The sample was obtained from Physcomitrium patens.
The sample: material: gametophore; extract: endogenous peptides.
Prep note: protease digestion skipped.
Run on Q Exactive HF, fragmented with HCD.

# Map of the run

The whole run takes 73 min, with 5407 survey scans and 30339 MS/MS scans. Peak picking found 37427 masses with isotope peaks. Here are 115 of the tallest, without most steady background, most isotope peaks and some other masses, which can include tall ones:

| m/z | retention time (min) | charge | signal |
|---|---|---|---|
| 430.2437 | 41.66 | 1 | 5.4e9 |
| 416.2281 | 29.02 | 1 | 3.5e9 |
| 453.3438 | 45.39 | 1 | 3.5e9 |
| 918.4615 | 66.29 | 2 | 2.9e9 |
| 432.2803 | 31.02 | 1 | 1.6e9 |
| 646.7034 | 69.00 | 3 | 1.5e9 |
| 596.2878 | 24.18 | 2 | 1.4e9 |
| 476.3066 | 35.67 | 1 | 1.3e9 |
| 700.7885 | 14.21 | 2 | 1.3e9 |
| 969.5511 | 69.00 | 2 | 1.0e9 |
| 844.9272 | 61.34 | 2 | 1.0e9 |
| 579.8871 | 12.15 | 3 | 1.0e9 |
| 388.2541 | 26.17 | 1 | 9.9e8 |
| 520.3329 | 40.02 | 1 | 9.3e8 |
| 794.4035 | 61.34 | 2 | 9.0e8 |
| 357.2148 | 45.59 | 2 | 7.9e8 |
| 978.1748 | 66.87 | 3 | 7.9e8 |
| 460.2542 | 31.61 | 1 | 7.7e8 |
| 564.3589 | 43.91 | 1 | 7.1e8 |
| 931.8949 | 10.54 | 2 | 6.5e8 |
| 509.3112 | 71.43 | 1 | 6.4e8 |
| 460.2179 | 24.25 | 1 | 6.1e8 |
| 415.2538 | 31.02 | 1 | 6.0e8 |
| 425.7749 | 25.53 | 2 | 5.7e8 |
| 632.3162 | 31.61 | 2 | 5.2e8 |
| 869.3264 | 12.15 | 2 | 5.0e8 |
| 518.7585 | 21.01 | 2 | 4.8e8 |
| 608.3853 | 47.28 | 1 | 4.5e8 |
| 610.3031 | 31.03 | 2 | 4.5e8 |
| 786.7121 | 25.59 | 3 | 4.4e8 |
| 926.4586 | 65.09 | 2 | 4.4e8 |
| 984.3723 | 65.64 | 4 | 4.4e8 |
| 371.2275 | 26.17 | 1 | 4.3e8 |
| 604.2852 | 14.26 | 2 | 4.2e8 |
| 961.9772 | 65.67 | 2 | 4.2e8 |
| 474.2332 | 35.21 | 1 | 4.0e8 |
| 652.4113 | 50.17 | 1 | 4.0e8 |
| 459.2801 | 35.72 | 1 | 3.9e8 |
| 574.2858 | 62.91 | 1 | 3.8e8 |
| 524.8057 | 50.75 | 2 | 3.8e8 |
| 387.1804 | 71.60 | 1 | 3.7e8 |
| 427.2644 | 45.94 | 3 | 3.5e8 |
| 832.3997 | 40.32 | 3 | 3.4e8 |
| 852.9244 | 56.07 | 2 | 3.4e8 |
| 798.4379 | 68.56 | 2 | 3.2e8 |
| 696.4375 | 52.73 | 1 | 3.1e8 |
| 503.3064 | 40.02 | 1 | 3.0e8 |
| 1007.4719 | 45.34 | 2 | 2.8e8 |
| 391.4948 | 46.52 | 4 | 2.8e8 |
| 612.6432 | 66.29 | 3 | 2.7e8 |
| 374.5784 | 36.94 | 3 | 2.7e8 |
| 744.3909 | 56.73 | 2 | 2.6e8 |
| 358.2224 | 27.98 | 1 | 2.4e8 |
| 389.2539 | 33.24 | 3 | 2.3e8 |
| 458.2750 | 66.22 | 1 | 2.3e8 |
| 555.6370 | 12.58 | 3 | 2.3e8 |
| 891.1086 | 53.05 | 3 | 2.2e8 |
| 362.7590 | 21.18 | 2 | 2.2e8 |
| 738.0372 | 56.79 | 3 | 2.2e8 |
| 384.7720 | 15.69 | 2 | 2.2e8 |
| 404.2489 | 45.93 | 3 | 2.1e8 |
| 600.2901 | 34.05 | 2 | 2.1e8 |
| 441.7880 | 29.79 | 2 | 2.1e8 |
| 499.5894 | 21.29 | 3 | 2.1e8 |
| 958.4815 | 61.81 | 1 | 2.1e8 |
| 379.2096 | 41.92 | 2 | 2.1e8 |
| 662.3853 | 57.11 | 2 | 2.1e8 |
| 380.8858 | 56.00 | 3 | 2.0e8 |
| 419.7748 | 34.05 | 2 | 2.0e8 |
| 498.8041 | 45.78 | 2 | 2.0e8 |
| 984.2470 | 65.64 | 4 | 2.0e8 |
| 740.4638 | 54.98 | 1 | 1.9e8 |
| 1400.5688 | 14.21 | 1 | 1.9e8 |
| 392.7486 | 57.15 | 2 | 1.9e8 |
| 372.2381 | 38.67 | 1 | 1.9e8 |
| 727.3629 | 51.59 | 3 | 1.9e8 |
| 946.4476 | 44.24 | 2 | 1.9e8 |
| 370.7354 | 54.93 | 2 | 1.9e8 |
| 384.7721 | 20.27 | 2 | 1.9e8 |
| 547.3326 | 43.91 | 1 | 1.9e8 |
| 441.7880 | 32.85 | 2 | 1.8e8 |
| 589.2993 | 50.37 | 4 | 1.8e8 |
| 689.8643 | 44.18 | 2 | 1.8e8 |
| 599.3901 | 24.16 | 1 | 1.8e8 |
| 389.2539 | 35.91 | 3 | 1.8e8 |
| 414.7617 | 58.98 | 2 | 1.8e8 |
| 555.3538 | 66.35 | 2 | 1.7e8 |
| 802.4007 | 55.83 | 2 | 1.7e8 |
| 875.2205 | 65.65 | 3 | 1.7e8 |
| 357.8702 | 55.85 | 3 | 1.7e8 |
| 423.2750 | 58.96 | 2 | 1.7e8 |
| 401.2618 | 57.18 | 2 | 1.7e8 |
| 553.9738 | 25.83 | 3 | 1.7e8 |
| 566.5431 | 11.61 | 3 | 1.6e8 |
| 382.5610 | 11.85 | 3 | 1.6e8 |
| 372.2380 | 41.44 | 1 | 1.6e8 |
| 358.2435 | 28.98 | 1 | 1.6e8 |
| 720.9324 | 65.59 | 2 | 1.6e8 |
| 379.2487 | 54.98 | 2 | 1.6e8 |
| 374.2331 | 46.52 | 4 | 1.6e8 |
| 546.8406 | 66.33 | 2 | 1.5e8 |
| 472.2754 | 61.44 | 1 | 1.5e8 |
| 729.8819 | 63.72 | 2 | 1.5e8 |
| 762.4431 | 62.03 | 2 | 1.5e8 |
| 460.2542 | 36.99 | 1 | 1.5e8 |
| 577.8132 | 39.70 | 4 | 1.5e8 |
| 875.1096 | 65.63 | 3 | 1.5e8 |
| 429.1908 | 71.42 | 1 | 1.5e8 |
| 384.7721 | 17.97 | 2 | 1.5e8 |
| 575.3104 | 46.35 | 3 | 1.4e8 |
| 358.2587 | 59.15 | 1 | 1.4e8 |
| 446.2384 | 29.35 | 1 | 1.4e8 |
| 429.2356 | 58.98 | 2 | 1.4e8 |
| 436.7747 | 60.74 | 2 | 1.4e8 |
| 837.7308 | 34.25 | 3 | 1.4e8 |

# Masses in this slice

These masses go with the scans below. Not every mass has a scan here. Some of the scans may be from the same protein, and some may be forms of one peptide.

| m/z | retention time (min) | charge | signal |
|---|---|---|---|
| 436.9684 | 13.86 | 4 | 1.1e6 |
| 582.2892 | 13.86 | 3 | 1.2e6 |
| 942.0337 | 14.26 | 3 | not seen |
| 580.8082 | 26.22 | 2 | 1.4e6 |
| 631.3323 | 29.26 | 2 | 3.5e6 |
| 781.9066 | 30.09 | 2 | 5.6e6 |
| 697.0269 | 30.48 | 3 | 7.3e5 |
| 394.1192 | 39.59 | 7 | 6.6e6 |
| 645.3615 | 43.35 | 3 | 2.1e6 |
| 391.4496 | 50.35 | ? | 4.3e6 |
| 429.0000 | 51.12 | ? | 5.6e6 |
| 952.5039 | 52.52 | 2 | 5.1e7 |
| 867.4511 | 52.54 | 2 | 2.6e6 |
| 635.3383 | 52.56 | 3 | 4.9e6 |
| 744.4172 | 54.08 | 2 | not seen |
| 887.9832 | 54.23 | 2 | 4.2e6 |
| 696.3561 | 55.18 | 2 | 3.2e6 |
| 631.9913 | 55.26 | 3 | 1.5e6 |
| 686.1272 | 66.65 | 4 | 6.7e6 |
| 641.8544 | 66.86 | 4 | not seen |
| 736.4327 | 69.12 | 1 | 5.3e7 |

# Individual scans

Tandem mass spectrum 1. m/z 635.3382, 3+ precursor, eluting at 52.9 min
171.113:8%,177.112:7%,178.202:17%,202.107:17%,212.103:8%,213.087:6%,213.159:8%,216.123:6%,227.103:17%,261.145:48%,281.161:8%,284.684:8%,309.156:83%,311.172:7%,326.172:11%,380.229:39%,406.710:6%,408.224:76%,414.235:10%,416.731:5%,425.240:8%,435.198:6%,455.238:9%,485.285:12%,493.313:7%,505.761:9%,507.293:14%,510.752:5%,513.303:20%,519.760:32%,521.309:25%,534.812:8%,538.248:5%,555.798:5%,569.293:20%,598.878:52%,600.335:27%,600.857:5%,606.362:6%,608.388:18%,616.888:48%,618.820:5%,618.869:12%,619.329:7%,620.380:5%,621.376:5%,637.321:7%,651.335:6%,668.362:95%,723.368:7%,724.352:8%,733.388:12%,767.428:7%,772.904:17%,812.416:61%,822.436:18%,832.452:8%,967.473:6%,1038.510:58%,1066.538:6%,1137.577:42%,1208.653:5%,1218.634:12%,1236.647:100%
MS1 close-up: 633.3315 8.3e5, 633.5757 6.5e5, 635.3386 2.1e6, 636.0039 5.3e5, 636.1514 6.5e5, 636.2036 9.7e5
Assignment: VADKVSPDPEVVPPNVLE
Conf.: 99%
Source protein: Chlorophyll a-b binding protein, chloroplastic (LOC112286823, A9TED6)
Identified fragments: y2 (261.145), y6 (668.362), y7 (767.428), b2 (171.113), b4 (414.235), b5 (513.303), b6 (600.335), b8 (812.416), b8^2 (406.710), b9^2 (455.238), b10 (1038.510), b10^2 (519.760), b11 (1137.577), b11^2 (569.293), b12 (1236.647), b15^2 (772.904), b16^2 (822.436), y6-NH3 (651.335), b10-H2O^2 (510.752), b12-H2O (1218.634), a12 (1208.653), internal-PN (212.103), internal-PD (213.087), internal-VL (213.159), internal-PE (227.103), internal-PPN (309.156), internal-PNV (311.172), internal-PEV (326.172), internal-VPPN (408.224), internal-PEVV (425.240), internal-PPNVL (521.309), internal-PDPEV (538.248), internal-PDPEVV (637.321)

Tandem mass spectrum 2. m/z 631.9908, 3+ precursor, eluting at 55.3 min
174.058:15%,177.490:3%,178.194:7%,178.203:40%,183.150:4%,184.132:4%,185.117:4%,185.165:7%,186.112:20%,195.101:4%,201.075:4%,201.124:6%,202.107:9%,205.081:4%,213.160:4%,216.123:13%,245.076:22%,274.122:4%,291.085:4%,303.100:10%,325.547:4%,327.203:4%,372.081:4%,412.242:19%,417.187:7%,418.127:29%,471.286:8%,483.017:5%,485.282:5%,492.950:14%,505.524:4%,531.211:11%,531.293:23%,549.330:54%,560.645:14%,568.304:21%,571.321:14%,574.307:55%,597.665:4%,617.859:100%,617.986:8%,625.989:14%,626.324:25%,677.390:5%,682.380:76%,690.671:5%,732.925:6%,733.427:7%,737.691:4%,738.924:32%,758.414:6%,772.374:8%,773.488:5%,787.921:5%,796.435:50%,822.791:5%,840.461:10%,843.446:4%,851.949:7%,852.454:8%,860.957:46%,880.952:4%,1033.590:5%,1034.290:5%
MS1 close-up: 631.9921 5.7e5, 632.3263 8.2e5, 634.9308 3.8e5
Assignment: (+42.01)-MEDLEHGVNVARVARVG
Conf.: 90%
Source protein: non-specific serine/threonine protein kinase (LOC112290178, A0A2K1L8V1)
Identified fragments: y9^2 (471.286), y11^2 (549.330), y12^2 (617.859), y13^2 (682.380), y14^2 (738.924), y14^3 (492.950), y15^2 (796.435), y15^3 (531.293), y16^2 (860.957), y16^3 (574.307), b1 (174.058), b2 (303.100), b3 (418.127), b4 (531.211), y15-NH3^2 (787.921), y16-H2O^2 (851.949), prec-H2O^3 (625.989), internal-ED (245.076), prec-H2O^3 M+1 (626.324), y16-H2O^2 M+1 (852.454)

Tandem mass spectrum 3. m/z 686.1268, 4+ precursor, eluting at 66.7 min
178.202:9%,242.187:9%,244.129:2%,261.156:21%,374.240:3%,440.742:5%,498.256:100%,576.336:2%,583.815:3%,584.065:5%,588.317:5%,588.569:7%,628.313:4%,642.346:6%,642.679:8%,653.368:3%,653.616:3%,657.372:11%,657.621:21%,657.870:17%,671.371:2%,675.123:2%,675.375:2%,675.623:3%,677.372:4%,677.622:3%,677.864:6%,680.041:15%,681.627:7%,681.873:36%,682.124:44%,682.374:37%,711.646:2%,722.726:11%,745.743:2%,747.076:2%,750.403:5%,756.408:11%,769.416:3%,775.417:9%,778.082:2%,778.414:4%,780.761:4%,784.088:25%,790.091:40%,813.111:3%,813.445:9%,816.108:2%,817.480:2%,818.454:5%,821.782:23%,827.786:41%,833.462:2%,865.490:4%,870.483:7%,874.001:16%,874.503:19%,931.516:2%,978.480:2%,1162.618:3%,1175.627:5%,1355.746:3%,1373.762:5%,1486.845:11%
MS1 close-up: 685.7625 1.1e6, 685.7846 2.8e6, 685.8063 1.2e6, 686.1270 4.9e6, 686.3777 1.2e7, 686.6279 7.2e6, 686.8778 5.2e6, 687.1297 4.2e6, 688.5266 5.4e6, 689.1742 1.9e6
Assignment: DRRPAANVDPYVVARMLIQTTLKN
Conf.: 90%
Source protein: glutamine synthetase (LOC112272978, A0A2K1IW72)
Identified fragments: y2 (261.156), y3 (374.240), y5 (576.336), y7 (817.480), y15^2 (874.001), y16^2 (931.516), y23^4 (657.372), b8^2 (440.742), b9^2 (498.256), b11^2 (628.313), b17^3 (642.346), b18^3 (680.041), b19^3 (722.726), b20^3 (756.408), b21^3 (790.091), b22^3 (827.786), b23^3 (870.483), y2-NH3 (244.129), y15-NH3^2 (865.490), b9-NH3 (978.480), b21-H2O^2 (1175.627), prec-H2O^4 (681.627), prec-NH3^4 (681.873), internal-LK (242.187), b17^3 M+1 (642.679), y23^4 M+1 (657.621), y23^4 M+2 (657.870), prec-NH3^4 M+1 (682.124), prec-NH3^4 M+2 (682.374), y15^2 M+1 (874.503)

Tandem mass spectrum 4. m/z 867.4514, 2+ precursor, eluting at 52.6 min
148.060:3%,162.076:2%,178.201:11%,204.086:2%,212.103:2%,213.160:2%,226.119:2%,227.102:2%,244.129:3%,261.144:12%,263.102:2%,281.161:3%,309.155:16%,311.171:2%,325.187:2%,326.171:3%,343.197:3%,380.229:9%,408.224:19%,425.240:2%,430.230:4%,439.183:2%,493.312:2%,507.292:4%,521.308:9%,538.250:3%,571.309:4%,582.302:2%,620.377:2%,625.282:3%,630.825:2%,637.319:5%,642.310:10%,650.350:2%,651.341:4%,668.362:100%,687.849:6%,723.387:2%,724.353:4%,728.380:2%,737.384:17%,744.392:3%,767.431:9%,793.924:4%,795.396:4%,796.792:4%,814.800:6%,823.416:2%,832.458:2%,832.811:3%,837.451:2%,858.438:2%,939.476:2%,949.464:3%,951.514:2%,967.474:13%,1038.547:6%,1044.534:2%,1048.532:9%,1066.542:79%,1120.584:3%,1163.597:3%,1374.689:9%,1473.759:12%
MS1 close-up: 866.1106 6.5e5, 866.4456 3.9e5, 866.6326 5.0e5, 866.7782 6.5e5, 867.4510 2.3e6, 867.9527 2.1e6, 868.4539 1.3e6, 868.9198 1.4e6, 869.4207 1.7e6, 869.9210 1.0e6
Relative to scan 1, this peptide measures about 170.10 Da lighter. The peaks in common include scan 1's y2, y6 and y7. Shifted by that mass: that scan's b4 to 244.129 (b2 here), b5 to 343.197 (b3 here), b6 to 430.230 (b4 here), b8 to 642.310 (b6 here), b11 to 967.474 (b9 here).
Assignment: DKVSPDPEVVPPNVLE
Conf.: 99%
Source protein: Chlorophyll a-b binding protein, chloroplastic (LOC112286823, A9TED6)
Identified fragments: y1 (148.060), y2 (261.144), y5 (571.309), y6 (668.362), y7 (767.431), b2 (244.129), b3 (343.197), b4 (430.230), b6 (642.310), b9 (967.474), b10 (1066.542), b11 (1163.597), b11^2 (582.302), b12^2 (630.825), b13 (1374.689), b13^2 (687.849), b14 (1473.759), b14^2 (737.384), b15^2 (793.924), y6-H2O (650.350), y6-NH3 (651.341), b2-H2O (226.119), b2-NH3 (227.102), b3-H2O (325.187), b3-NH3 (326.171), b6-NH3 (625.282), b9-H2O (949.464), b10-H2O (1048.532), b14-H2O^2 (728.380), a9 (939.476), a10 (1038.547), internal-PN (212.103), internal-VL (213.160), internal-PPN (309.155), internal-PNV (311.171), internal-VPPN (408.224), internal-PEVV (425.240), internal-PDPE (439.183), internal-PPNVL (521.308), internal-PDPEV (538.250), internal-PDPEVV (637.319)

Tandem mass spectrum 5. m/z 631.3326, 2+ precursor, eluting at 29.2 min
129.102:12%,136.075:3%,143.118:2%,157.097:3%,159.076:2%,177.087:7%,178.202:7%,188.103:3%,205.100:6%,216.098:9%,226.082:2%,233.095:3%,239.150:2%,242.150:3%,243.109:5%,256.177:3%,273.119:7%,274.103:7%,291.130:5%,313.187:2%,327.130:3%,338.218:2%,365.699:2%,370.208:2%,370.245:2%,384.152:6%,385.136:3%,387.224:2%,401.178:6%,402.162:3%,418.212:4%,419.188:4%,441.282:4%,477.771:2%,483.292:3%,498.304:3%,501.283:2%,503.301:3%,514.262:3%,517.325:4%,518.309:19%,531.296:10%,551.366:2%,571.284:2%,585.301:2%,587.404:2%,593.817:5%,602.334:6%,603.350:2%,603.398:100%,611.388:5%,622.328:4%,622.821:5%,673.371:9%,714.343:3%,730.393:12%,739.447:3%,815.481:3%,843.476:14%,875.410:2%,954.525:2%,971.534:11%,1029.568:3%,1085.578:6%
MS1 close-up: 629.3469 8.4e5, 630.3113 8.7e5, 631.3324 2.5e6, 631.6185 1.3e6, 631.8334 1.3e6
Assignment: TMKGIAAGIQNTG
Conf.: 99%
Source protein: phosphoenolpyruvate carboxylase (LOC112286857, A0A2K1K2T8)
Identified fragments: y2 (177.087), y3 (291.130), y4 (419.188), y11 (1029.568), b2 (233.095), b4 (418.212), b5 (531.296), b6 (602.334), b7 (673.371), b8 (730.393), b8^2 (365.699), b9 (843.476), b10 (971.534), b11 (1085.578), b12^2 (593.817), y2-H2O (159.076), y3-H2O (273.119), y3-NH3 (274.103), y4-H2O (401.178), y4-NH3 (402.162), y6-H2O (571.284), y8-NH3 (714.343), b6-NH3 (585.301), a2 (205.100), a5 (503.301), a9 (815.481), prec-H2O^2 (622.328), prec-NH3^2 (622.821), internal-GIA (242.150), internal-GIAA (313.187), internal-AGIQ (370.208), internal-KGIA (370.245)

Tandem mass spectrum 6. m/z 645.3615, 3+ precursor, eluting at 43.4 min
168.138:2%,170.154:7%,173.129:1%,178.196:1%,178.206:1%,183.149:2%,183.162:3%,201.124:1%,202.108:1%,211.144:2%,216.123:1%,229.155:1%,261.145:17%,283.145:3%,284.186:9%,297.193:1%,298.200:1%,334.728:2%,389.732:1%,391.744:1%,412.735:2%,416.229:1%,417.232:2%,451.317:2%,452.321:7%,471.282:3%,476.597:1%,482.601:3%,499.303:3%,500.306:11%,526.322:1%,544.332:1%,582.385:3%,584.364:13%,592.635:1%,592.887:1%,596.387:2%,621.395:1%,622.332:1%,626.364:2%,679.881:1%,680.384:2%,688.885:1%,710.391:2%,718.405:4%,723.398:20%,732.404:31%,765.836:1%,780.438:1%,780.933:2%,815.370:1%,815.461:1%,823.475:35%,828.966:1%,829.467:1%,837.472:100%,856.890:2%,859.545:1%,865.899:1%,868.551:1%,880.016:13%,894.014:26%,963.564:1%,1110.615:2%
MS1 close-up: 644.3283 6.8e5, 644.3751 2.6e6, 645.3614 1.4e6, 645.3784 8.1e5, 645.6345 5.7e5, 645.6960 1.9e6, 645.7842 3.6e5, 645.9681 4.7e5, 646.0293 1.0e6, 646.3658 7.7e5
Assignment: LERLNPTPRPTTSPLLE
Conf.: 90%
Source protein: Plastid lipid-associated protein/fibrillin conserved domain-containing protein (LOC112287534, A0A7I3ZYK4)
Identified fragments: y2 (261.145), y4 (471.282), y10 (1110.615), b5 (626.364), b7^2 (412.735), b12^2 (688.885), b13^2 (732.404), b14^2 (780.933), b15^2 (837.472), b16^2 (894.014), b12-H2O^2 (679.881), b13-H2O^2 (723.398), b15-NH3^2 (828.966), internal-PL-CO (183.149), internal-PL (211.144), b12-H2O^2 M+1 (680.384), b15-NH3^2 M+1 (829.467)

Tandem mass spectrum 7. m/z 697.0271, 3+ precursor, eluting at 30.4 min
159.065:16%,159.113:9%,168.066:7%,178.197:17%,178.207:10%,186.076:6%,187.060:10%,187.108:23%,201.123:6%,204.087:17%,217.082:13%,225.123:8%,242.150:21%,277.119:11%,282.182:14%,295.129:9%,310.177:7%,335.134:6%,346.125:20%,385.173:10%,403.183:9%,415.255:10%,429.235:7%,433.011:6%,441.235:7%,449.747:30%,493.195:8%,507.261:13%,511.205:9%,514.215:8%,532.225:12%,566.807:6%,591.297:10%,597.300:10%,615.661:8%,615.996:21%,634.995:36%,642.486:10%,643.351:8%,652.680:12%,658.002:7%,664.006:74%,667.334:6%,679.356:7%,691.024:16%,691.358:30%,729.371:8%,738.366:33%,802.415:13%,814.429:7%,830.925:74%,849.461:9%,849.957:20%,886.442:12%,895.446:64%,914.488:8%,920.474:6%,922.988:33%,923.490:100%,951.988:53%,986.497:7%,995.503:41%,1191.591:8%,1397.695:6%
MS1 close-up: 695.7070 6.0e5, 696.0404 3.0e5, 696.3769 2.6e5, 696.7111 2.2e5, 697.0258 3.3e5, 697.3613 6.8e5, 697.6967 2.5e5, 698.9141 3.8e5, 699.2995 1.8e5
Assignment: VSLEGKGYLEDRRPAANVD
Conf.: 90%
Source protein: glutamine synthetase (LOC112272978, A0A2K1IW72)
Identified fragments: y8^2 (449.747), y9^2 (507.261), y13^2 (738.366), y14^2 (802.415), y15^2 (830.925), y16^2 (895.446), y16^3 (597.300), y17^2 (951.988), y17^3 (634.995), y18^2 (995.503), y18^3 (664.006), b2 (187.108), b4 (429.235), b11 (1191.591), y8-NH3^2 (441.235), y16-H2O^2 (886.442), y18-H2O^2 (986.497), b3-H2O (282.182), b17-NH3^2 (920.474), a2 (159.113), prec-H2O^3 (691.024), prec-NH3^3 (691.358), internal-SL (201.123)

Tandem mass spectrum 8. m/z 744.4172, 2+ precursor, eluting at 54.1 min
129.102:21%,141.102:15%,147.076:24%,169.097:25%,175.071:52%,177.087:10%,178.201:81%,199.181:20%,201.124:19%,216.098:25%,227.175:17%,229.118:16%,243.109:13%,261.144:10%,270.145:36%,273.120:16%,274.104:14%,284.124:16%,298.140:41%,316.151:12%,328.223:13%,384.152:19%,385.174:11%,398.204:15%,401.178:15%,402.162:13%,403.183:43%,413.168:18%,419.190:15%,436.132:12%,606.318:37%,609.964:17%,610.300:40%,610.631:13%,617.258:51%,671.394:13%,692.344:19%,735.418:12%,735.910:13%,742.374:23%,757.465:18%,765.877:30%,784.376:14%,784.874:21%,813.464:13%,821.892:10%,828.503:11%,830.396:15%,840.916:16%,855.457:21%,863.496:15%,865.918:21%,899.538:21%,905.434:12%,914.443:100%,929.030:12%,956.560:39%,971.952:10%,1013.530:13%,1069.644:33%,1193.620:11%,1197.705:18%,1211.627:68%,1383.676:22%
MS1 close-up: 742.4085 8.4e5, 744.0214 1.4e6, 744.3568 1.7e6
Assignment: ILTMKGIAAGIQNTG
Conf.: 50%
Other candidates: IITMKGIAAGIQNTG (50%)
I/L variants: identical fragment masses.
Source protein: phosphoenolpyruvate carboxylase (LOC112286857, A0A2K1K2T8)
Identified fragments (top candidate): y2 (177.087), y4 (419.190), b2 (227.175), b3 (328.223), b7 (757.465), b8 (828.503), b9 (899.538), b10 (956.560), b11 (1069.644), b12 (1197.705), y3-H2O (273.120), y3-NH3 (274.104), y4-H2O (401.178), y4-NH3 (402.162), a2 (199.181), prec-H2O^2 (735.418), prec-NH3^2 (735.910)
Probable co-eluting peptide: SSLDPAEFGDPTSAITKDHIE (3+, m/z 744.02): b2 (175.071), y2 (261.144), y3 (398.204), b4 (403.183), y6 (742.374), y7 (855.457), y9 (1013.530), y11 (1211.627), y13 (1383.676)

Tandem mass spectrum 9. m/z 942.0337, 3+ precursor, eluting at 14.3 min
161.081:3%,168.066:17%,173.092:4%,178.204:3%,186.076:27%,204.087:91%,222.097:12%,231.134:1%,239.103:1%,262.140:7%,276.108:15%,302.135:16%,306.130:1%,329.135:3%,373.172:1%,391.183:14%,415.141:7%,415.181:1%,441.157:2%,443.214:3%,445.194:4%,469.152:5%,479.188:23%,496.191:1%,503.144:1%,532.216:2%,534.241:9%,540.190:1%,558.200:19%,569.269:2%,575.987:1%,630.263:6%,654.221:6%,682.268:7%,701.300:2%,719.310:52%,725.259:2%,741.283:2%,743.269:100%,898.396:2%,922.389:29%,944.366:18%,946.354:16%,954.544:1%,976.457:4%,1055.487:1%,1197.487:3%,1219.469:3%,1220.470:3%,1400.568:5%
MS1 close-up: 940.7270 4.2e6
Assignment: not identified

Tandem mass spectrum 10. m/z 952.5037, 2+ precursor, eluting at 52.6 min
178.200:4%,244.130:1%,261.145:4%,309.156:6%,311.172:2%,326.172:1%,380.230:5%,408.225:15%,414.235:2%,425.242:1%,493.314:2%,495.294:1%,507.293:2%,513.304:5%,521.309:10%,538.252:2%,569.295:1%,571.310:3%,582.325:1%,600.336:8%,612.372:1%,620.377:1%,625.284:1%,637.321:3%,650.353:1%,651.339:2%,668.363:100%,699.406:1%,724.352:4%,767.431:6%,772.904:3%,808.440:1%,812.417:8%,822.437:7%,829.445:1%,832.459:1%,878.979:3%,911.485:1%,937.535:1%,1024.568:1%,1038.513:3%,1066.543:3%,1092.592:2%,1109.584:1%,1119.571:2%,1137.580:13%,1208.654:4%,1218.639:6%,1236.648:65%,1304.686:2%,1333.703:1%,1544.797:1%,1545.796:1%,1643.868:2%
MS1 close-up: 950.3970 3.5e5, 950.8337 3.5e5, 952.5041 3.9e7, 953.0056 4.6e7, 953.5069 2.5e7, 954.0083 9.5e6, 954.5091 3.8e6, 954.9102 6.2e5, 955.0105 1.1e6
Same neutral mass as scan 1, at another charge and at about the same time. The peaks in common include scan 1's b11, b11^2, b12, b15^2, b16^2, y2, y6 and y7.
Assignment: VADKVSPDPEVVPPNVLE
Conf.: 99%
Source protein: Chlorophyll a-b binding protein, chloroplastic (LOC112286823, A9TED6)
Identified fragments: y2 (261.145), y5 (571.310), y6 (668.363), y7 (767.431), y10 (1092.592), y12 (1304.686), b4 (414.235), b5 (513.304), b6 (600.336), b8 (812.417), b10 (1038.513), b11 (1137.580), b11^2 (569.295), b12 (1236.648), b13 (1333.703), b15 (1544.797), b15^2 (772.904), b16 (1643.868), b16^2 (822.437), b17^2 (878.979), y6-H2O (650.353), y6-NH3 (651.339), b5-H2O (495.294), b6-H2O (582.325), b11-H2O (1119.571), b12-H2O (1218.639), a11 (1109.584), a12 (1208.654), internal-DK (244.130), internal-PPN (309.156), internal-PNV (311.172), internal-PEV (326.172), internal-VPPN (408.225), internal-PEVV (425.242), internal-PPNVL (521.309), internal-PDPEV (538.252), internal-PDPEVV (637.321), b15 M+1 (1545.796)

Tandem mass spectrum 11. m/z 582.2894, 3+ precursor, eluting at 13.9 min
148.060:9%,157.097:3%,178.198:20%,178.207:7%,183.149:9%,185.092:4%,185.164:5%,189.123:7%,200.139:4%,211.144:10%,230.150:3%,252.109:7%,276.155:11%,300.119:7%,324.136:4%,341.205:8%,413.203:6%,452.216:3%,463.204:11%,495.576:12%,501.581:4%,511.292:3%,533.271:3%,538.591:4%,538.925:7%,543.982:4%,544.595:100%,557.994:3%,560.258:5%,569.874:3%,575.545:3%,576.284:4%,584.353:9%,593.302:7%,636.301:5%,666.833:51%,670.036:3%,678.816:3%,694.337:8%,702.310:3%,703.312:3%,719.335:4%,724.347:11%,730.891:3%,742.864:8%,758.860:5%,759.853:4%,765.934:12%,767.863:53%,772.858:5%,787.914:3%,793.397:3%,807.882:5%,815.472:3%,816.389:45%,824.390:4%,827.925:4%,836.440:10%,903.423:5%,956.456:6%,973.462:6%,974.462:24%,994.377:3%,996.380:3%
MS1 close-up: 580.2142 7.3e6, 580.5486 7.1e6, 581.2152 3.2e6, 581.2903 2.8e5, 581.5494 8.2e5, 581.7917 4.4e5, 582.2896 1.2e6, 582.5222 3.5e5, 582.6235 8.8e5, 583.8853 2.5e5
Assignment: LPSDPAERKDMQTKE
Conf.: 99%
Source protein: Chlorophyll a-b binding protein, chloroplastic (LOC112286823, A9TED6)
Identified fragments: y1 (148.060), y2 (276.155), y5 (636.301), y11^2 (666.833), y12^2 (724.347), y13^2 (767.863), y14^2 (816.389), y14^3 (544.595), b2 (211.144), b4 (413.203), y13-H2O^2 (758.860), y14-NH3^2 (807.882), a2 (183.149), prec-H2O^3 (576.284), internal-PSD (300.119)

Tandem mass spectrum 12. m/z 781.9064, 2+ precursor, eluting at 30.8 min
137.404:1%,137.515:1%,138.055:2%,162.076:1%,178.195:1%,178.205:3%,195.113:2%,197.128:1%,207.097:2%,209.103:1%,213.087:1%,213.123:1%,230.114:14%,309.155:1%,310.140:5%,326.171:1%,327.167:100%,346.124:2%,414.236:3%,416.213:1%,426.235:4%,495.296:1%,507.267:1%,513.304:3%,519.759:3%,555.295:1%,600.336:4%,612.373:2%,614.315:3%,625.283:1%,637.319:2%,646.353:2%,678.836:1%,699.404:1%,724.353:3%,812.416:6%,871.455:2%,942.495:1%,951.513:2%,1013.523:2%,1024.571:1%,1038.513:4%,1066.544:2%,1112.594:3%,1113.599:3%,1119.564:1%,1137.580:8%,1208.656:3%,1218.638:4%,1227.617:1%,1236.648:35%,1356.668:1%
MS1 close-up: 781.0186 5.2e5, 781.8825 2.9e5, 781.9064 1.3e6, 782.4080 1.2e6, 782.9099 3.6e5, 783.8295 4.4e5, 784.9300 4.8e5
Compared with scan 1, this peptide measures about 341.19 Da lighter. Recurring here: that scan's b4, b5, b6, b8, b10, b10^2, b11 and b12. Shifted by that mass: scan 1's y6 to 327.167 (y3 here), y7 to 426.235 (y4 here).
Assignment: VADKVSPDPEVVPPN
Conf.: 99%
Source protein: Chlorophyll a-b binding protein, chloroplastic (LOC112286823, A9TED6)
Identified fragments: y2 (230.114), y3 (327.167), y4 (426.235), b4 (414.236), b5 (513.304), b6 (600.336), b8 (812.416), b10 (1038.513), b10^2 (519.759), b11 (1137.580), b12 (1236.648), y2-NH3 (213.087), y3-H2O (309.155), y3-NH3 (310.140), y6-NH3 (637.319), b5-H2O (495.296), b11-H2O (1119.564), b12-H2O (1218.638), a12 (1208.656), internal-PP (195.113), internal-VP (197.128), internal-PEV (326.171)

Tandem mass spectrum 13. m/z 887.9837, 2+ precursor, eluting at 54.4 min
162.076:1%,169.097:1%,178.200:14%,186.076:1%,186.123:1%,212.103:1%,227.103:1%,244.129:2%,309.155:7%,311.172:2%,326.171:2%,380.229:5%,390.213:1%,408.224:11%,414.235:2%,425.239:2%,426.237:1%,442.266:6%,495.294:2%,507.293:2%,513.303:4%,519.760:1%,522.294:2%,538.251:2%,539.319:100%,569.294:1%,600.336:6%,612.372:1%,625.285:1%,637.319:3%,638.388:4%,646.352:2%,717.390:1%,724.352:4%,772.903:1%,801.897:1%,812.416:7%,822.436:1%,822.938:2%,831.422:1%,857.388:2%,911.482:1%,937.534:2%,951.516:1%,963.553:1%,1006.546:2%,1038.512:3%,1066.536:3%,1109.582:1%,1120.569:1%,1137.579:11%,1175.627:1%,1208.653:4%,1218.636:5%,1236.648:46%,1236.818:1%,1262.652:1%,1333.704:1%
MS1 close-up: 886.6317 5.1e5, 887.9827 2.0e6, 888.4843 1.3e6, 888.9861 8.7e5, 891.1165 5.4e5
Relative to scan 1, the neutral mass is about 129.04 Da lighter. The peaks in common include that scan's b8, b10, b10^2, b11, b11^2, b12, b15^2 and b16^2. Shifted by that mass: that scan's y6 to 539.319 (y5 here), y7 to 638.388 (y6 here).
Assignment: VADKVSPDPEVVPPNVL
Conf.: 99%
Source protein: Chlorophyll a-b binding protein, chloroplastic (LOC112286823, A9TED6)
Identified fragments: y4 (442.266), y5 (539.319), y6 (638.388), y9 (963.553), y11 (1175.627), b4 (414.235), b5 (513.303), b6 (600.336), b8 (812.416), b10 (1038.512), b10^2 (519.760), b11 (1137.579), b11^2 (569.294), b12 (1236.648), b13 (1333.704), b15^2 (772.903), b16^2 (822.436), y4-NH3 (425.239), y5-NH3 (522.294), b5-H2O (495.294), b12-H2O (1218.636), a11 (1109.582), a12 (1208.653), internal-PN (212.103), internal-PE (227.103), internal-DK (244.129), internal-PPN (309.155), internal-PNV (311.172), internal-PEV (326.171), internal-VPPN (408.224), internal-PDPEV (538.251), internal-PDPEVV (637.319), b16^2 M+1 (822.938)

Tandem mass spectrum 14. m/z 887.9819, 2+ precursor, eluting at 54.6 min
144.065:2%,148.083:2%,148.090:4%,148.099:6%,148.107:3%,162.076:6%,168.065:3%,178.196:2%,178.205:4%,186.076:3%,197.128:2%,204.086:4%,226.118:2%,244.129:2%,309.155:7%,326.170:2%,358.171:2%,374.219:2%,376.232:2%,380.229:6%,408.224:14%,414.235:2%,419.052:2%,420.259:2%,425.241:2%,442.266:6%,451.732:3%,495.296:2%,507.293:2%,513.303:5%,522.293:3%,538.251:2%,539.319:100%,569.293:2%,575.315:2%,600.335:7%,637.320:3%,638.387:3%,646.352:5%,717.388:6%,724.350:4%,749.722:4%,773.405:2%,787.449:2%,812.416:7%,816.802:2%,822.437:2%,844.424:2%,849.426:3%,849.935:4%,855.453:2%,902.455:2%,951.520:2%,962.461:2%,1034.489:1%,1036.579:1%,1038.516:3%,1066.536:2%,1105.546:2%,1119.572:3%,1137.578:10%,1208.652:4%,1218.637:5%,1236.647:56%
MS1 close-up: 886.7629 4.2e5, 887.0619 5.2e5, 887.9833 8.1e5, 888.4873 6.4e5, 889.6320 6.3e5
Same precursor as scan 13 and at about the same time. Shared peaks include scan 13's b10, b11, b11^2, b12, b16^2, y4, y5 and y6.
Assignment: VADKVSPDPEVVPPNVL
Conf.: 99%
Source protein: Chlorophyll a-b binding protein, chloroplastic (LOC112286823, A9TED6)
Identified fragments: y4 (442.266), y5 (539.319), y6 (638.387), b4 (414.235), b5 (513.303), b6 (600.335), b8 (812.416), b10 (1038.516), b11 (1137.578), b11^2 (569.293), b12 (1236.647), b16^2 (822.437), y4-NH3 (425.241), y5-NH3 (522.293), b5-H2O (495.296), b11-H2O (1119.572), b12-H2O (1218.637), a12 (1208.652), internal-VP (197.128), internal-DK (244.129), internal-PPN (309.155), internal-PEV (326.170), internal-VPPN (408.224), internal-PDPEV (538.251), internal-PDPEVV (637.320)

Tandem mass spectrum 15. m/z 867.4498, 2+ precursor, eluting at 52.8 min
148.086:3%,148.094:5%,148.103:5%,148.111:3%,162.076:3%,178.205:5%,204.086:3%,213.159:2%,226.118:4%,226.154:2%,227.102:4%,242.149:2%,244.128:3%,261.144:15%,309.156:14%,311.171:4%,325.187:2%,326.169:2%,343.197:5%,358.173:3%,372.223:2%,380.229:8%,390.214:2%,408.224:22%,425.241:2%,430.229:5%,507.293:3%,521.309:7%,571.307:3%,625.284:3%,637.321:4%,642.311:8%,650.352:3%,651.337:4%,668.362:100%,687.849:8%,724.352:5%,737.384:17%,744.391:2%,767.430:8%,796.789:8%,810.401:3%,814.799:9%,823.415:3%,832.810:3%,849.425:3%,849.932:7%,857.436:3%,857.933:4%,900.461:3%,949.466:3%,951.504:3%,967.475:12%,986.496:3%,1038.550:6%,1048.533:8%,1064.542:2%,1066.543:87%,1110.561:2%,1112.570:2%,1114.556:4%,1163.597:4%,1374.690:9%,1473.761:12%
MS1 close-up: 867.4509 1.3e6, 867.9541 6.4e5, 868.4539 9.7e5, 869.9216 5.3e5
The same precursor as scan 4 and at about the same time. Shared peaks include that scan's b13, b13^2, b14, b14^2, y2, y5, y6 and y7.
Assignment: DKVSPDPEVVPPNVLE
Conf.: 99%
Source protein: Chlorophyll a-b binding protein, chloroplastic (LOC112286823, A9TED6)
Identified fragments: y2 (261.144), y5 (571.307), y6 (668.362), y7 (767.430), b2 (244.128), b3 (343.197), b4 (430.229), b6 (642.311), b9 (967.475), b10 (1066.543), b11 (1163.597), b13 (1374.690), b13^2 (687.849), b14 (1473.761), b14^2 (737.384), y6-H2O (650.352), y6-NH3 (651.337), b2-H2O (226.118), b2-NH3 (227.102), b3-H2O (325.187), b3-NH3 (326.169), b6-NH3 (625.284), b9-H2O (949.466), b10-H2O (1048.533), a10 (1038.550), internal-VL (213.159), internal-PPN (309.156), internal-PNV (311.171), internal-VPPN (408.224), internal-PEVV (425.241), internal-PPNVL (521.309), internal-PDPEVV (637.321)

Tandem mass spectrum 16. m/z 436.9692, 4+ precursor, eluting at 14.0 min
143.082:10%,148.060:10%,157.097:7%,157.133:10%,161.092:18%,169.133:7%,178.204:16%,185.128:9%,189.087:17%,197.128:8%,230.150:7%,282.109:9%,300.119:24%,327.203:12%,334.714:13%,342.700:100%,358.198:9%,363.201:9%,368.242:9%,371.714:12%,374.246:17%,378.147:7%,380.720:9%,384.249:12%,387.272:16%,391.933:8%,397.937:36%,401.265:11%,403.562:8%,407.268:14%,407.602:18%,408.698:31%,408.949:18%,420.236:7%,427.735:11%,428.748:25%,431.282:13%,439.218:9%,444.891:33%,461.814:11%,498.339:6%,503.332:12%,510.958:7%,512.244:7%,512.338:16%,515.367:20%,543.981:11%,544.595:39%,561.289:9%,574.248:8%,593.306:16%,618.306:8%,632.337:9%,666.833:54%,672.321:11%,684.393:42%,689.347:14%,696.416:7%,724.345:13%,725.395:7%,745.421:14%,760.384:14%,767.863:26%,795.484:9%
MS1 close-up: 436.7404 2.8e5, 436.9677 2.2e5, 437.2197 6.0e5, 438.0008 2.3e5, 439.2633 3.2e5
The same neutral mass as scan 11, at another charge and at about the same time. The peaks in common include scan 11's y1, y11^2, y12^2, y13^2 and y14^3.
Assignment: LPSDPAERKDMQTKE
Conf.: 90%
Source protein: Chlorophyll a-b binding protein, chloroplastic (LOC112286823, A9TED6)
Identified fragments: y1 (148.060), y10^2 (618.306), y11^2 (666.833), y11^3 (444.891), y12^2 (724.345), y13^2 (767.863), y13^3 (512.244), y14^3 (544.595), y14^4 (408.698), y14^4 M+1 (408.949)

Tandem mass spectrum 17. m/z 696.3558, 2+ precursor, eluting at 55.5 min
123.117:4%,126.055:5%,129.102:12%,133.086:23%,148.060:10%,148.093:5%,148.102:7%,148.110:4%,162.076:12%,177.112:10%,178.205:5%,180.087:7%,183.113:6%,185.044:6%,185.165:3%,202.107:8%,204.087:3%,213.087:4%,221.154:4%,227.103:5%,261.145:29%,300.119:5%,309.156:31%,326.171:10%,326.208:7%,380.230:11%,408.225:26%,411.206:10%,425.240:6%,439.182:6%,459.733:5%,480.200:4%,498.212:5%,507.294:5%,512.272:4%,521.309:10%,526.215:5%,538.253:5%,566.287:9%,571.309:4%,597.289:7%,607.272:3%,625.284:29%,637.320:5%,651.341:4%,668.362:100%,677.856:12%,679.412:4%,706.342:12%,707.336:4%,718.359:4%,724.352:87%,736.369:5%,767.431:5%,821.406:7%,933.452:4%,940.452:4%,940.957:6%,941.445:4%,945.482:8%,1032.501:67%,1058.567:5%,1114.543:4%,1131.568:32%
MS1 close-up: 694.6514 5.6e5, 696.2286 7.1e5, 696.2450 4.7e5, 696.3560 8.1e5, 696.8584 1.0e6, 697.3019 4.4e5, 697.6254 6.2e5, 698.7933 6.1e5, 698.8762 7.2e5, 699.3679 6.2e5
Relative to scan 15, this peptide measures about 342.19 Da lighter. Recurring here: scan 15's y2, y5, y6 and y7. Shifted by that mass: scan 15's b6 to 300.119 (b3 here), b9 to 625.284 (b6 here), b10 to 724.352 (b7 here), b11 to 821.406 (b8 here), b13 to 1032.501 (b10 here).
Assignment: SPDPEVVPPNVLE
Conf.: 98%
Source protein: Chlorophyll a-b binding protein, chloroplastic (LOC112286823, A9TED6)
Identified fragments: y1 (148.060), y2 (261.145), y5 (571.309), y6 (668.362), y7 (767.431), b3 (300.119), b5 (526.215), b6 (625.284), b7 (724.352), b8 (821.406), b10 (1032.501), b11 (1131.568), y6-NH3 (651.341), b6-H2O (607.272), b7-H2O (706.342), b11-NH3 (1114.543), a6 (597.289), internal-PD (213.087), internal-PE (227.103), internal-PPN (309.156), internal-PEV (326.171), internal-VPPN (408.225), internal-PEVV (425.240), internal-PDPE (439.182), internal-PPNVL (521.309), internal-PDPEV (538.253), internal-PDPEVV (637.320)

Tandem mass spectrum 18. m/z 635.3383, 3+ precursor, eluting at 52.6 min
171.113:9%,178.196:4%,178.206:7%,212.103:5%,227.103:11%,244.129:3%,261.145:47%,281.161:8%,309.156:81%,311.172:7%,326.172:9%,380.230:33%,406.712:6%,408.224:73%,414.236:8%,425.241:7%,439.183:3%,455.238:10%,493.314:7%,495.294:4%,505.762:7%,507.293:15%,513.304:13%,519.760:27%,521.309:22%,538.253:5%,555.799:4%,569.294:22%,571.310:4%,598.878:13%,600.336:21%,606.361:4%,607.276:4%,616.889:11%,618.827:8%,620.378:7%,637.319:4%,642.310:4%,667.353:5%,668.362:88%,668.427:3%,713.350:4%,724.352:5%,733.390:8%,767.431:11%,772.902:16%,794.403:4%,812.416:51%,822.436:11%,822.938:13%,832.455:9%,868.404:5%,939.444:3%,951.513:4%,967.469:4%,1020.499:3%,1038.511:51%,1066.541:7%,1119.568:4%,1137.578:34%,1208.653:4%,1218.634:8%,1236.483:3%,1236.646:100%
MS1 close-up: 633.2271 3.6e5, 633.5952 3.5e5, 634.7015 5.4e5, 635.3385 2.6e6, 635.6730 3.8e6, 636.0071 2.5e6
Same neutral mass as scan 10, at another charge and at about the same time. Shared peaks include that scan's b11^2, b12, b15^2, b16^2, y2, y5, y6 and y7.
Assignment: VADKVSPDPEVVPPNVLE
Conf.: 99%
Source protein: Chlorophyll a-b binding protein, chloroplastic (LOC112286823, A9TED6)
Identified fragments: y2 (261.145), y5 (571.310), y6 (668.362), y7 (767.431), b2 (171.113), b4 (414.236), b5 (513.304), b6 (600.336), b8 (812.416), b8^2 (406.712), b9^2 (455.238), b10 (1038.511), b10^2 (519.760), b11 (1137.578), b11^2 (569.294), b12 (1236.646), b12^2 (618.827), b13^2 (667.353), b15^2 (772.902), b16^2 (822.436), b5-H2O (495.294), b8-H2O (794.403), b10-H2O (1020.499), b11-H2O (1119.568), b12-H2O (1218.634), a12 (1208.653), internal-PN (212.103), internal-PE (227.103), internal-DK (244.129), internal-PPN (309.156), internal-PNV (311.172), internal-PEV (326.172), internal-VPPN (408.224), internal-PEVV (425.241), internal-PDPE (439.183), internal-PPNVL (521.309), internal-PDPEV (538.253), internal-PDPEVV (637.319), b16^2 M+1 (822.938)

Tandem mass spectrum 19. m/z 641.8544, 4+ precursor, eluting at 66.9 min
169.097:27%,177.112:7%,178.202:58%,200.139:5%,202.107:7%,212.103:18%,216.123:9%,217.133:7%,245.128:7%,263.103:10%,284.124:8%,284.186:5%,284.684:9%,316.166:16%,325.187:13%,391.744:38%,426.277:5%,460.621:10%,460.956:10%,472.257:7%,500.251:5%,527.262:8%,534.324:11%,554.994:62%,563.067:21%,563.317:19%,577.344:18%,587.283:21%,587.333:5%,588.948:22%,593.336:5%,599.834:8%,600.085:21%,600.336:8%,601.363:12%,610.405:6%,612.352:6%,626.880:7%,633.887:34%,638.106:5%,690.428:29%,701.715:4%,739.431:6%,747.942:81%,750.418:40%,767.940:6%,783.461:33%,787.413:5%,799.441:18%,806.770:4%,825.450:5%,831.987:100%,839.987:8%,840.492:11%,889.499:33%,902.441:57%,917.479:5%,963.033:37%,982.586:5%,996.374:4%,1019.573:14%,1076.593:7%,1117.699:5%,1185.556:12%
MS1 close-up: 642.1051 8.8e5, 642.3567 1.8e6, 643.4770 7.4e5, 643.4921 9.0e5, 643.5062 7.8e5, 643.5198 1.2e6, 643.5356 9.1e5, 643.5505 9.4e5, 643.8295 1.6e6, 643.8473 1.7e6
Assignment: APFPNIFDPADLLARAASSPRPIK
Conf.: 98%
Source protein: Chlorophyll a-b binding protein, chloroplastic (LOC112286823, A9TED6)
Identified fragments: y5 (610.405), y11^2 (577.344), y12^2 (633.887), y13^2 (690.428), y13^3 (460.621), y14^2 (747.942), y15^2 (783.461), y16^2 (831.987), y16^3 (554.994), y17^2 (889.499), y17^3 (593.336), y18^2 (963.033), y19^2 (1019.573), y20^2 (1076.593), y21^3 (750.418), y21^4 (563.067), y22^3 (799.441), y22^4 (599.834), b2 (169.097), b3 (316.166), b5 (527.262), b7 (787.413), b8 (902.441), b11 (1185.556), b23^3 (806.770), y14-NH3^2 (739.431), internal-PN (212.103), internal-PF-CO (217.133), internal-PF (245.128), internal-FD (263.103), internal-DPA (284.124), internal-PNI (325.187), internal-FPNI (472.257), internal-PNIFD (587.283), y13^3 M+1 (460.956), y21^4 M+1 (563.317), y22^4 M+1 (600.085), y22^4 M+2 (600.336)

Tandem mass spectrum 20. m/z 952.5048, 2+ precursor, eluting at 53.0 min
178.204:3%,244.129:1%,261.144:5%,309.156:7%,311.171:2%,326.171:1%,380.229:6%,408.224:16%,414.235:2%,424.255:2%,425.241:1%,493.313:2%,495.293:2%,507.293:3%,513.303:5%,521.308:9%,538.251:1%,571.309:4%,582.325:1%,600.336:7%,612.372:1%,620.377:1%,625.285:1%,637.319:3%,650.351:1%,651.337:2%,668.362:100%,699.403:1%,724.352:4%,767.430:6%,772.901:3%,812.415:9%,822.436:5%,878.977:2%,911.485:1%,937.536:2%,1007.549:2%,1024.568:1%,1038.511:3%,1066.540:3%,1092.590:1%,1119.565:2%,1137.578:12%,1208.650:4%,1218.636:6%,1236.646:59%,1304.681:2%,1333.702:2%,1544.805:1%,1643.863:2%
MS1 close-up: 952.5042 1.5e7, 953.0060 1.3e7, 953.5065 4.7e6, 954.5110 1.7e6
The same neutral mass as scan 18, at another charge and at about the same time. The peaks in common include that scan's b11, b12, b15^2, b16^2, y2, y5, y6 and y7.
Assignment: VADKVSPDPEVVPPNVLE
Conf.: 99%
Source protein: Chlorophyll a-b binding protein, chloroplastic (LOC112286823, A9TED6)
Identified fragments: y2 (261.144), y5 (571.309), y6 (668.362), y7 (767.430), y10 (1092.590), y12 (1304.681), b4 (414.235), b5 (513.303), b6 (600.336), b8 (812.415), b10 (1038.511), b11 (1137.578), b12 (1236.646), b13 (1333.702), b15 (1544.805), b15^2 (772.901), b16 (1643.863), b16^2 (822.436), b17^2 (878.977), y6-H2O (650.351), y6-NH3 (651.337), b5-H2O (495.293), b6-H2O (582.325), b11-H2O (1119.565), b12-H2O (1218.636), a12 (1208.650), internal-DK (244.129), internal-PPN (309.156), internal-PNV (311.171), internal-PEV (326.171), internal-VPPN (408.224), internal-PNVL (424.255), internal-PEVV (425.241), internal-PPNVL (521.308), internal-PDPEV (538.251), internal-PDPEVV (637.319)

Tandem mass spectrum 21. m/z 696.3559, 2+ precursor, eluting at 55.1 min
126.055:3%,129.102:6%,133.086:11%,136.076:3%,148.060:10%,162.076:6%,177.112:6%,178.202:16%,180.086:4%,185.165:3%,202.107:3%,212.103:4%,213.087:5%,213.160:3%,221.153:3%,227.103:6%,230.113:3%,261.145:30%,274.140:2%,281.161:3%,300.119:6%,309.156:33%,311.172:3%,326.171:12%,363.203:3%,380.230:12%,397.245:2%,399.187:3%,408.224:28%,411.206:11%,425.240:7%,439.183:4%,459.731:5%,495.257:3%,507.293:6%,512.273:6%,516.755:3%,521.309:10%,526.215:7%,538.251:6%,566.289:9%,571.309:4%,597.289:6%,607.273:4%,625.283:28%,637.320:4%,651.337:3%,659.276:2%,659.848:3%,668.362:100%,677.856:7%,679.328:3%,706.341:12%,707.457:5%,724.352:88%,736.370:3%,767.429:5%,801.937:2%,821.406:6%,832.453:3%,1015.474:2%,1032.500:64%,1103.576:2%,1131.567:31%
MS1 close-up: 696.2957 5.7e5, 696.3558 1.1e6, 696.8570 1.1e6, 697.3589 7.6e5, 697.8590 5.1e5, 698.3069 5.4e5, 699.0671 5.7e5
Same precursor as scan 17 and at about the same time. Recurring here: scan 17's b8, b10, b11, y1, y2, y5, y6 and y7.
Assignment: SPDPEVVPPNVLE
Conf.: 98%
Source protein: Chlorophyll a-b binding protein, chloroplastic (LOC112286823, A9TED6)
Identified fragments: y1 (148.060), y2 (261.145), y5 (571.309), y6 (668.362), y7 (767.429), b3 (300.119), b5 (526.215), b6 (625.283), b7 (724.352), b8 (821.406), b10 (1032.500), b11 (1131.567), y6-NH3 (651.337), b6-H2O (607.273), b7-H2O (706.341), b10-NH3 (1015.474), a6 (597.289), a11 (1103.576), internal-VL-CO (185.165), internal-PN (212.103), internal-PD (213.087), internal-VL (213.160), internal-PE (227.103), internal-PPN (309.156), internal-PNV (311.172), internal-PEV (326.171), internal-VPPN (408.224), internal-PEVV (425.240), internal-PDPE (439.183), internal-PPNVL (521.309), internal-PDPEV (538.251), internal-PDPEVV (637.320)

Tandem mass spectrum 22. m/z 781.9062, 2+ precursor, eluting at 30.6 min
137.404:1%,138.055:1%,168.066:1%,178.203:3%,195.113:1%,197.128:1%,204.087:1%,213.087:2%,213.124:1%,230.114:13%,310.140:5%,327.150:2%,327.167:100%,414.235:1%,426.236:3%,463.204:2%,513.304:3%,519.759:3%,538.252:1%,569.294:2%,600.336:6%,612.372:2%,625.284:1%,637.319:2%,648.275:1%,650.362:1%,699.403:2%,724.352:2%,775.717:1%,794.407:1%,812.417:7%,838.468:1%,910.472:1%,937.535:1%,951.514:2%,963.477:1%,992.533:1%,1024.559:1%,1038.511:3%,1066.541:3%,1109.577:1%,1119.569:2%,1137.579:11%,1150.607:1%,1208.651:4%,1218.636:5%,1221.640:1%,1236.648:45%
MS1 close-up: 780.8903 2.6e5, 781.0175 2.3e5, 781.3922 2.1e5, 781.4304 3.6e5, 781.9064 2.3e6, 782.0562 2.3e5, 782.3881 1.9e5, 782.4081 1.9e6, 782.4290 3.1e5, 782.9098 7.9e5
Same precursor as scan 12 and at about the same time. Shared peaks include scan 12's b8, b10, b10^2, b11, b12, y2, y3 and y4.
Assignment: VADKVSPDPEVVPPN
Conf.: 99%
Source protein: Chlorophyll a-b binding protein, chloroplastic (LOC112286823, A9TED6)
Identified fragments: y2 (230.114), y3 (327.167), y4 (426.236), y9 (963.477), b4 (414.235), b5 (513.304), b6 (600.336), b8 (812.417), b10 (1038.511), b10^2 (519.759), b11 (1137.579), b11^2 (569.294), b12 (1236.648), y2-NH3 (213.087), y3-NH3 (310.140), y6-NH3 (637.319), b8-H2O (794.407), b11-H2O (1119.569), b12-H2O (1218.636), a12 (1208.651), internal-PP (195.113), internal-VP (197.128), internal-PDPEV (538.252)

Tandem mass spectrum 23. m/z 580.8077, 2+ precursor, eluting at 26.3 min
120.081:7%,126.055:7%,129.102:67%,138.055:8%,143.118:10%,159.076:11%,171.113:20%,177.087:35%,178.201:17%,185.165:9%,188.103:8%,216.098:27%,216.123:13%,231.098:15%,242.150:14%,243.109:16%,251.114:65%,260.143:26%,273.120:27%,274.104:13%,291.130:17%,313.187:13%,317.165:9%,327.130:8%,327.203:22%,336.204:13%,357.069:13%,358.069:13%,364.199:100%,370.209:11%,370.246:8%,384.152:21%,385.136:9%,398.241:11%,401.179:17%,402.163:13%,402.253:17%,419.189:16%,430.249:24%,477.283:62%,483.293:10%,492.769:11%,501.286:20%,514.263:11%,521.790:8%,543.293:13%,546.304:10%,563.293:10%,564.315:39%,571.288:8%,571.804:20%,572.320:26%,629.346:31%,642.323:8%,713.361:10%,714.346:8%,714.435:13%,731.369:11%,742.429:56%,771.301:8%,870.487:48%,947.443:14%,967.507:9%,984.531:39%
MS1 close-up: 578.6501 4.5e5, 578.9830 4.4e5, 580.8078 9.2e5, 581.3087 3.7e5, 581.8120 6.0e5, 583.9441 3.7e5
Compared with scan 5, the neutral mass is about 101.05 Da lighter. Recurring here: scan 5's y2, y3 and y4. Moved by the same mass: scan 5's b4 to 317.165 (b3 here), b5 to 430.249 (b4 here), b6 to 501.286 (b5 here), b7 to 572.320 (b6 here), b8 to 629.346 (b7 here).
Assignment: MKGIAAGIQNTG
Conf.: 99%
Source protein: phosphoenolpyruvate carboxylase (LOC112286857, A0A2K1K2T8)
Identified fragments: y2 (177.087), y3 (291.130), y4 (419.189), y8 (731.369), b2 (260.143), b3 (317.165), b4 (430.249), b5 (501.286), b6 (572.320), b7 (629.346), b8 (742.429), b9 (870.487), b10 (984.531), b10^2 (492.769), b11^2 (543.293), y2-H2O (159.076), y3-H2O (273.120), y3-NH3 (274.104), y4-H2O (401.179), y4-NH3 (402.163), y5-H2O (514.263), y6-H2O (571.288), y7-H2O (642.323), y8-H2O (713.361), y8-NH3 (714.346), b10-NH3 (967.507), a4 (402.253), a8 (714.435), prec-H2O^2 (571.804), internal-GI-CO (143.118), internal-GI (171.113), internal-NT-CO (188.103), internal-NT (216.098), internal-IQ (242.150), internal-QN (243.109), internal-GIAA (313.187), internal-AGIQ (370.209), internal-KGIA (370.246)

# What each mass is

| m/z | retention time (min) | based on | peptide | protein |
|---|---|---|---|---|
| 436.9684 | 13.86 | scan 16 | LPSDPAERKDMQTKE | Chlorophyll a-b binding protein, chloroplastic (A9TED6) |
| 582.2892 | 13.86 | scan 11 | LPSDPAERKDMQTKE | Chlorophyll a-b binding protein, chloroplastic (A9TED6) |
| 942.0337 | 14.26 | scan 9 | not assigned | - |
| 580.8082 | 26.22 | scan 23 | MKGIAAGIQNTG | phosphoenolpyruvate carboxylase (A0A2K1K2T8) |
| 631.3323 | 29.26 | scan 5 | TMKGIAAGIQNTG | phosphoenolpyruvate carboxylase (A0A2K1K2T8) |
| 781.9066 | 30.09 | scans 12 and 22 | VADKVSPDPEVVPPN | Chlorophyll a-b binding protein, chloroplastic (A9TED6) |
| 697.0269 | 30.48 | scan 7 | VSLEGKGYLEDRRPAANVD | glutamine synthetase (A0A2K1IW72) |
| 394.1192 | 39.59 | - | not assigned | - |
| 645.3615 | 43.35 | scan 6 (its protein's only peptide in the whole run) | LERLNPTPRPTTSPLLE | Plastid lipid-associated protein/fibrillin conserved domain-containing protein (A0A7I3ZYK4) (rests on one peptide) |
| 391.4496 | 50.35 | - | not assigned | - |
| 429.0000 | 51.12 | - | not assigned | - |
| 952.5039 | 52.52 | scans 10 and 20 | VADKVSPDPEVVPPNVLE | Chlorophyll a-b binding protein, chloroplastic (A9TED6) |
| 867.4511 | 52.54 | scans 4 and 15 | DKVSPDPEVVPPNVLE | Chlorophyll a-b binding protein, chloroplastic (A9TED6) |
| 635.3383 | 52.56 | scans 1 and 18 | VADKVSPDPEVVPPNVLE | Chlorophyll a-b binding protein, chloroplastic (A9TED6) |
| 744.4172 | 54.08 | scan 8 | ILTMKGIAAGIQNTG (I or L uncertain) | phosphoenolpyruvate carboxylase (A0A2K1K2T8) |
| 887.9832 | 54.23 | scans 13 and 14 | VADKVSPDPEVVPPNVL | Chlorophyll a-b binding protein, chloroplastic (A9TED6) |
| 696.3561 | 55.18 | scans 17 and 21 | SPDPEVVPPNVLE | Chlorophyll a-b binding protein, chloroplastic (A9TED6) |
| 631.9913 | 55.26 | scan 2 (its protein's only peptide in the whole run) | (+42.01)-MEDLEHGVNVARVARVG | non-specific serine/threonine protein kinase (A0A2K1L8V1) (rests on one peptide) |
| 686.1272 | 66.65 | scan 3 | DRRPAANVDPYVVARMLIQTTLKN | glutamine synthetase (A0A2K1IW72) |
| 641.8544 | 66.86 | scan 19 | APFPNIFDPADLLARAASSPRPIK | Chlorophyll a-b binding protein, chloroplastic (A9TED6) |
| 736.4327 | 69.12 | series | likely an ethoxylated polymer, in a series 44.026 Da apart in neutral mass | - |

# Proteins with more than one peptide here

- Scans 1, 4, 10, 11, 12, 13, 14, 15, 16, 17, 18, 19, 20, 21 and 22: 7 peptides of Chlorophyll a-b binding protein, chloroplastic (LOC112286823, A9TED6). These scans cover residues 37-54, 64-87 and 195-209 of its 244 residues.
- Scans 3 and 7: 2 peptides of glutamine synthetase (LOC112272978, A0A2K1IW72). These scans cover residues 393-426 of its 426 residues.
- Scans 5, 8 and 23: 3 peptides of phosphoenolpyruvate carboxylase (LOC112286857, A0A2K1K2T8). These scans cover residues 956-970 of its 970 residues.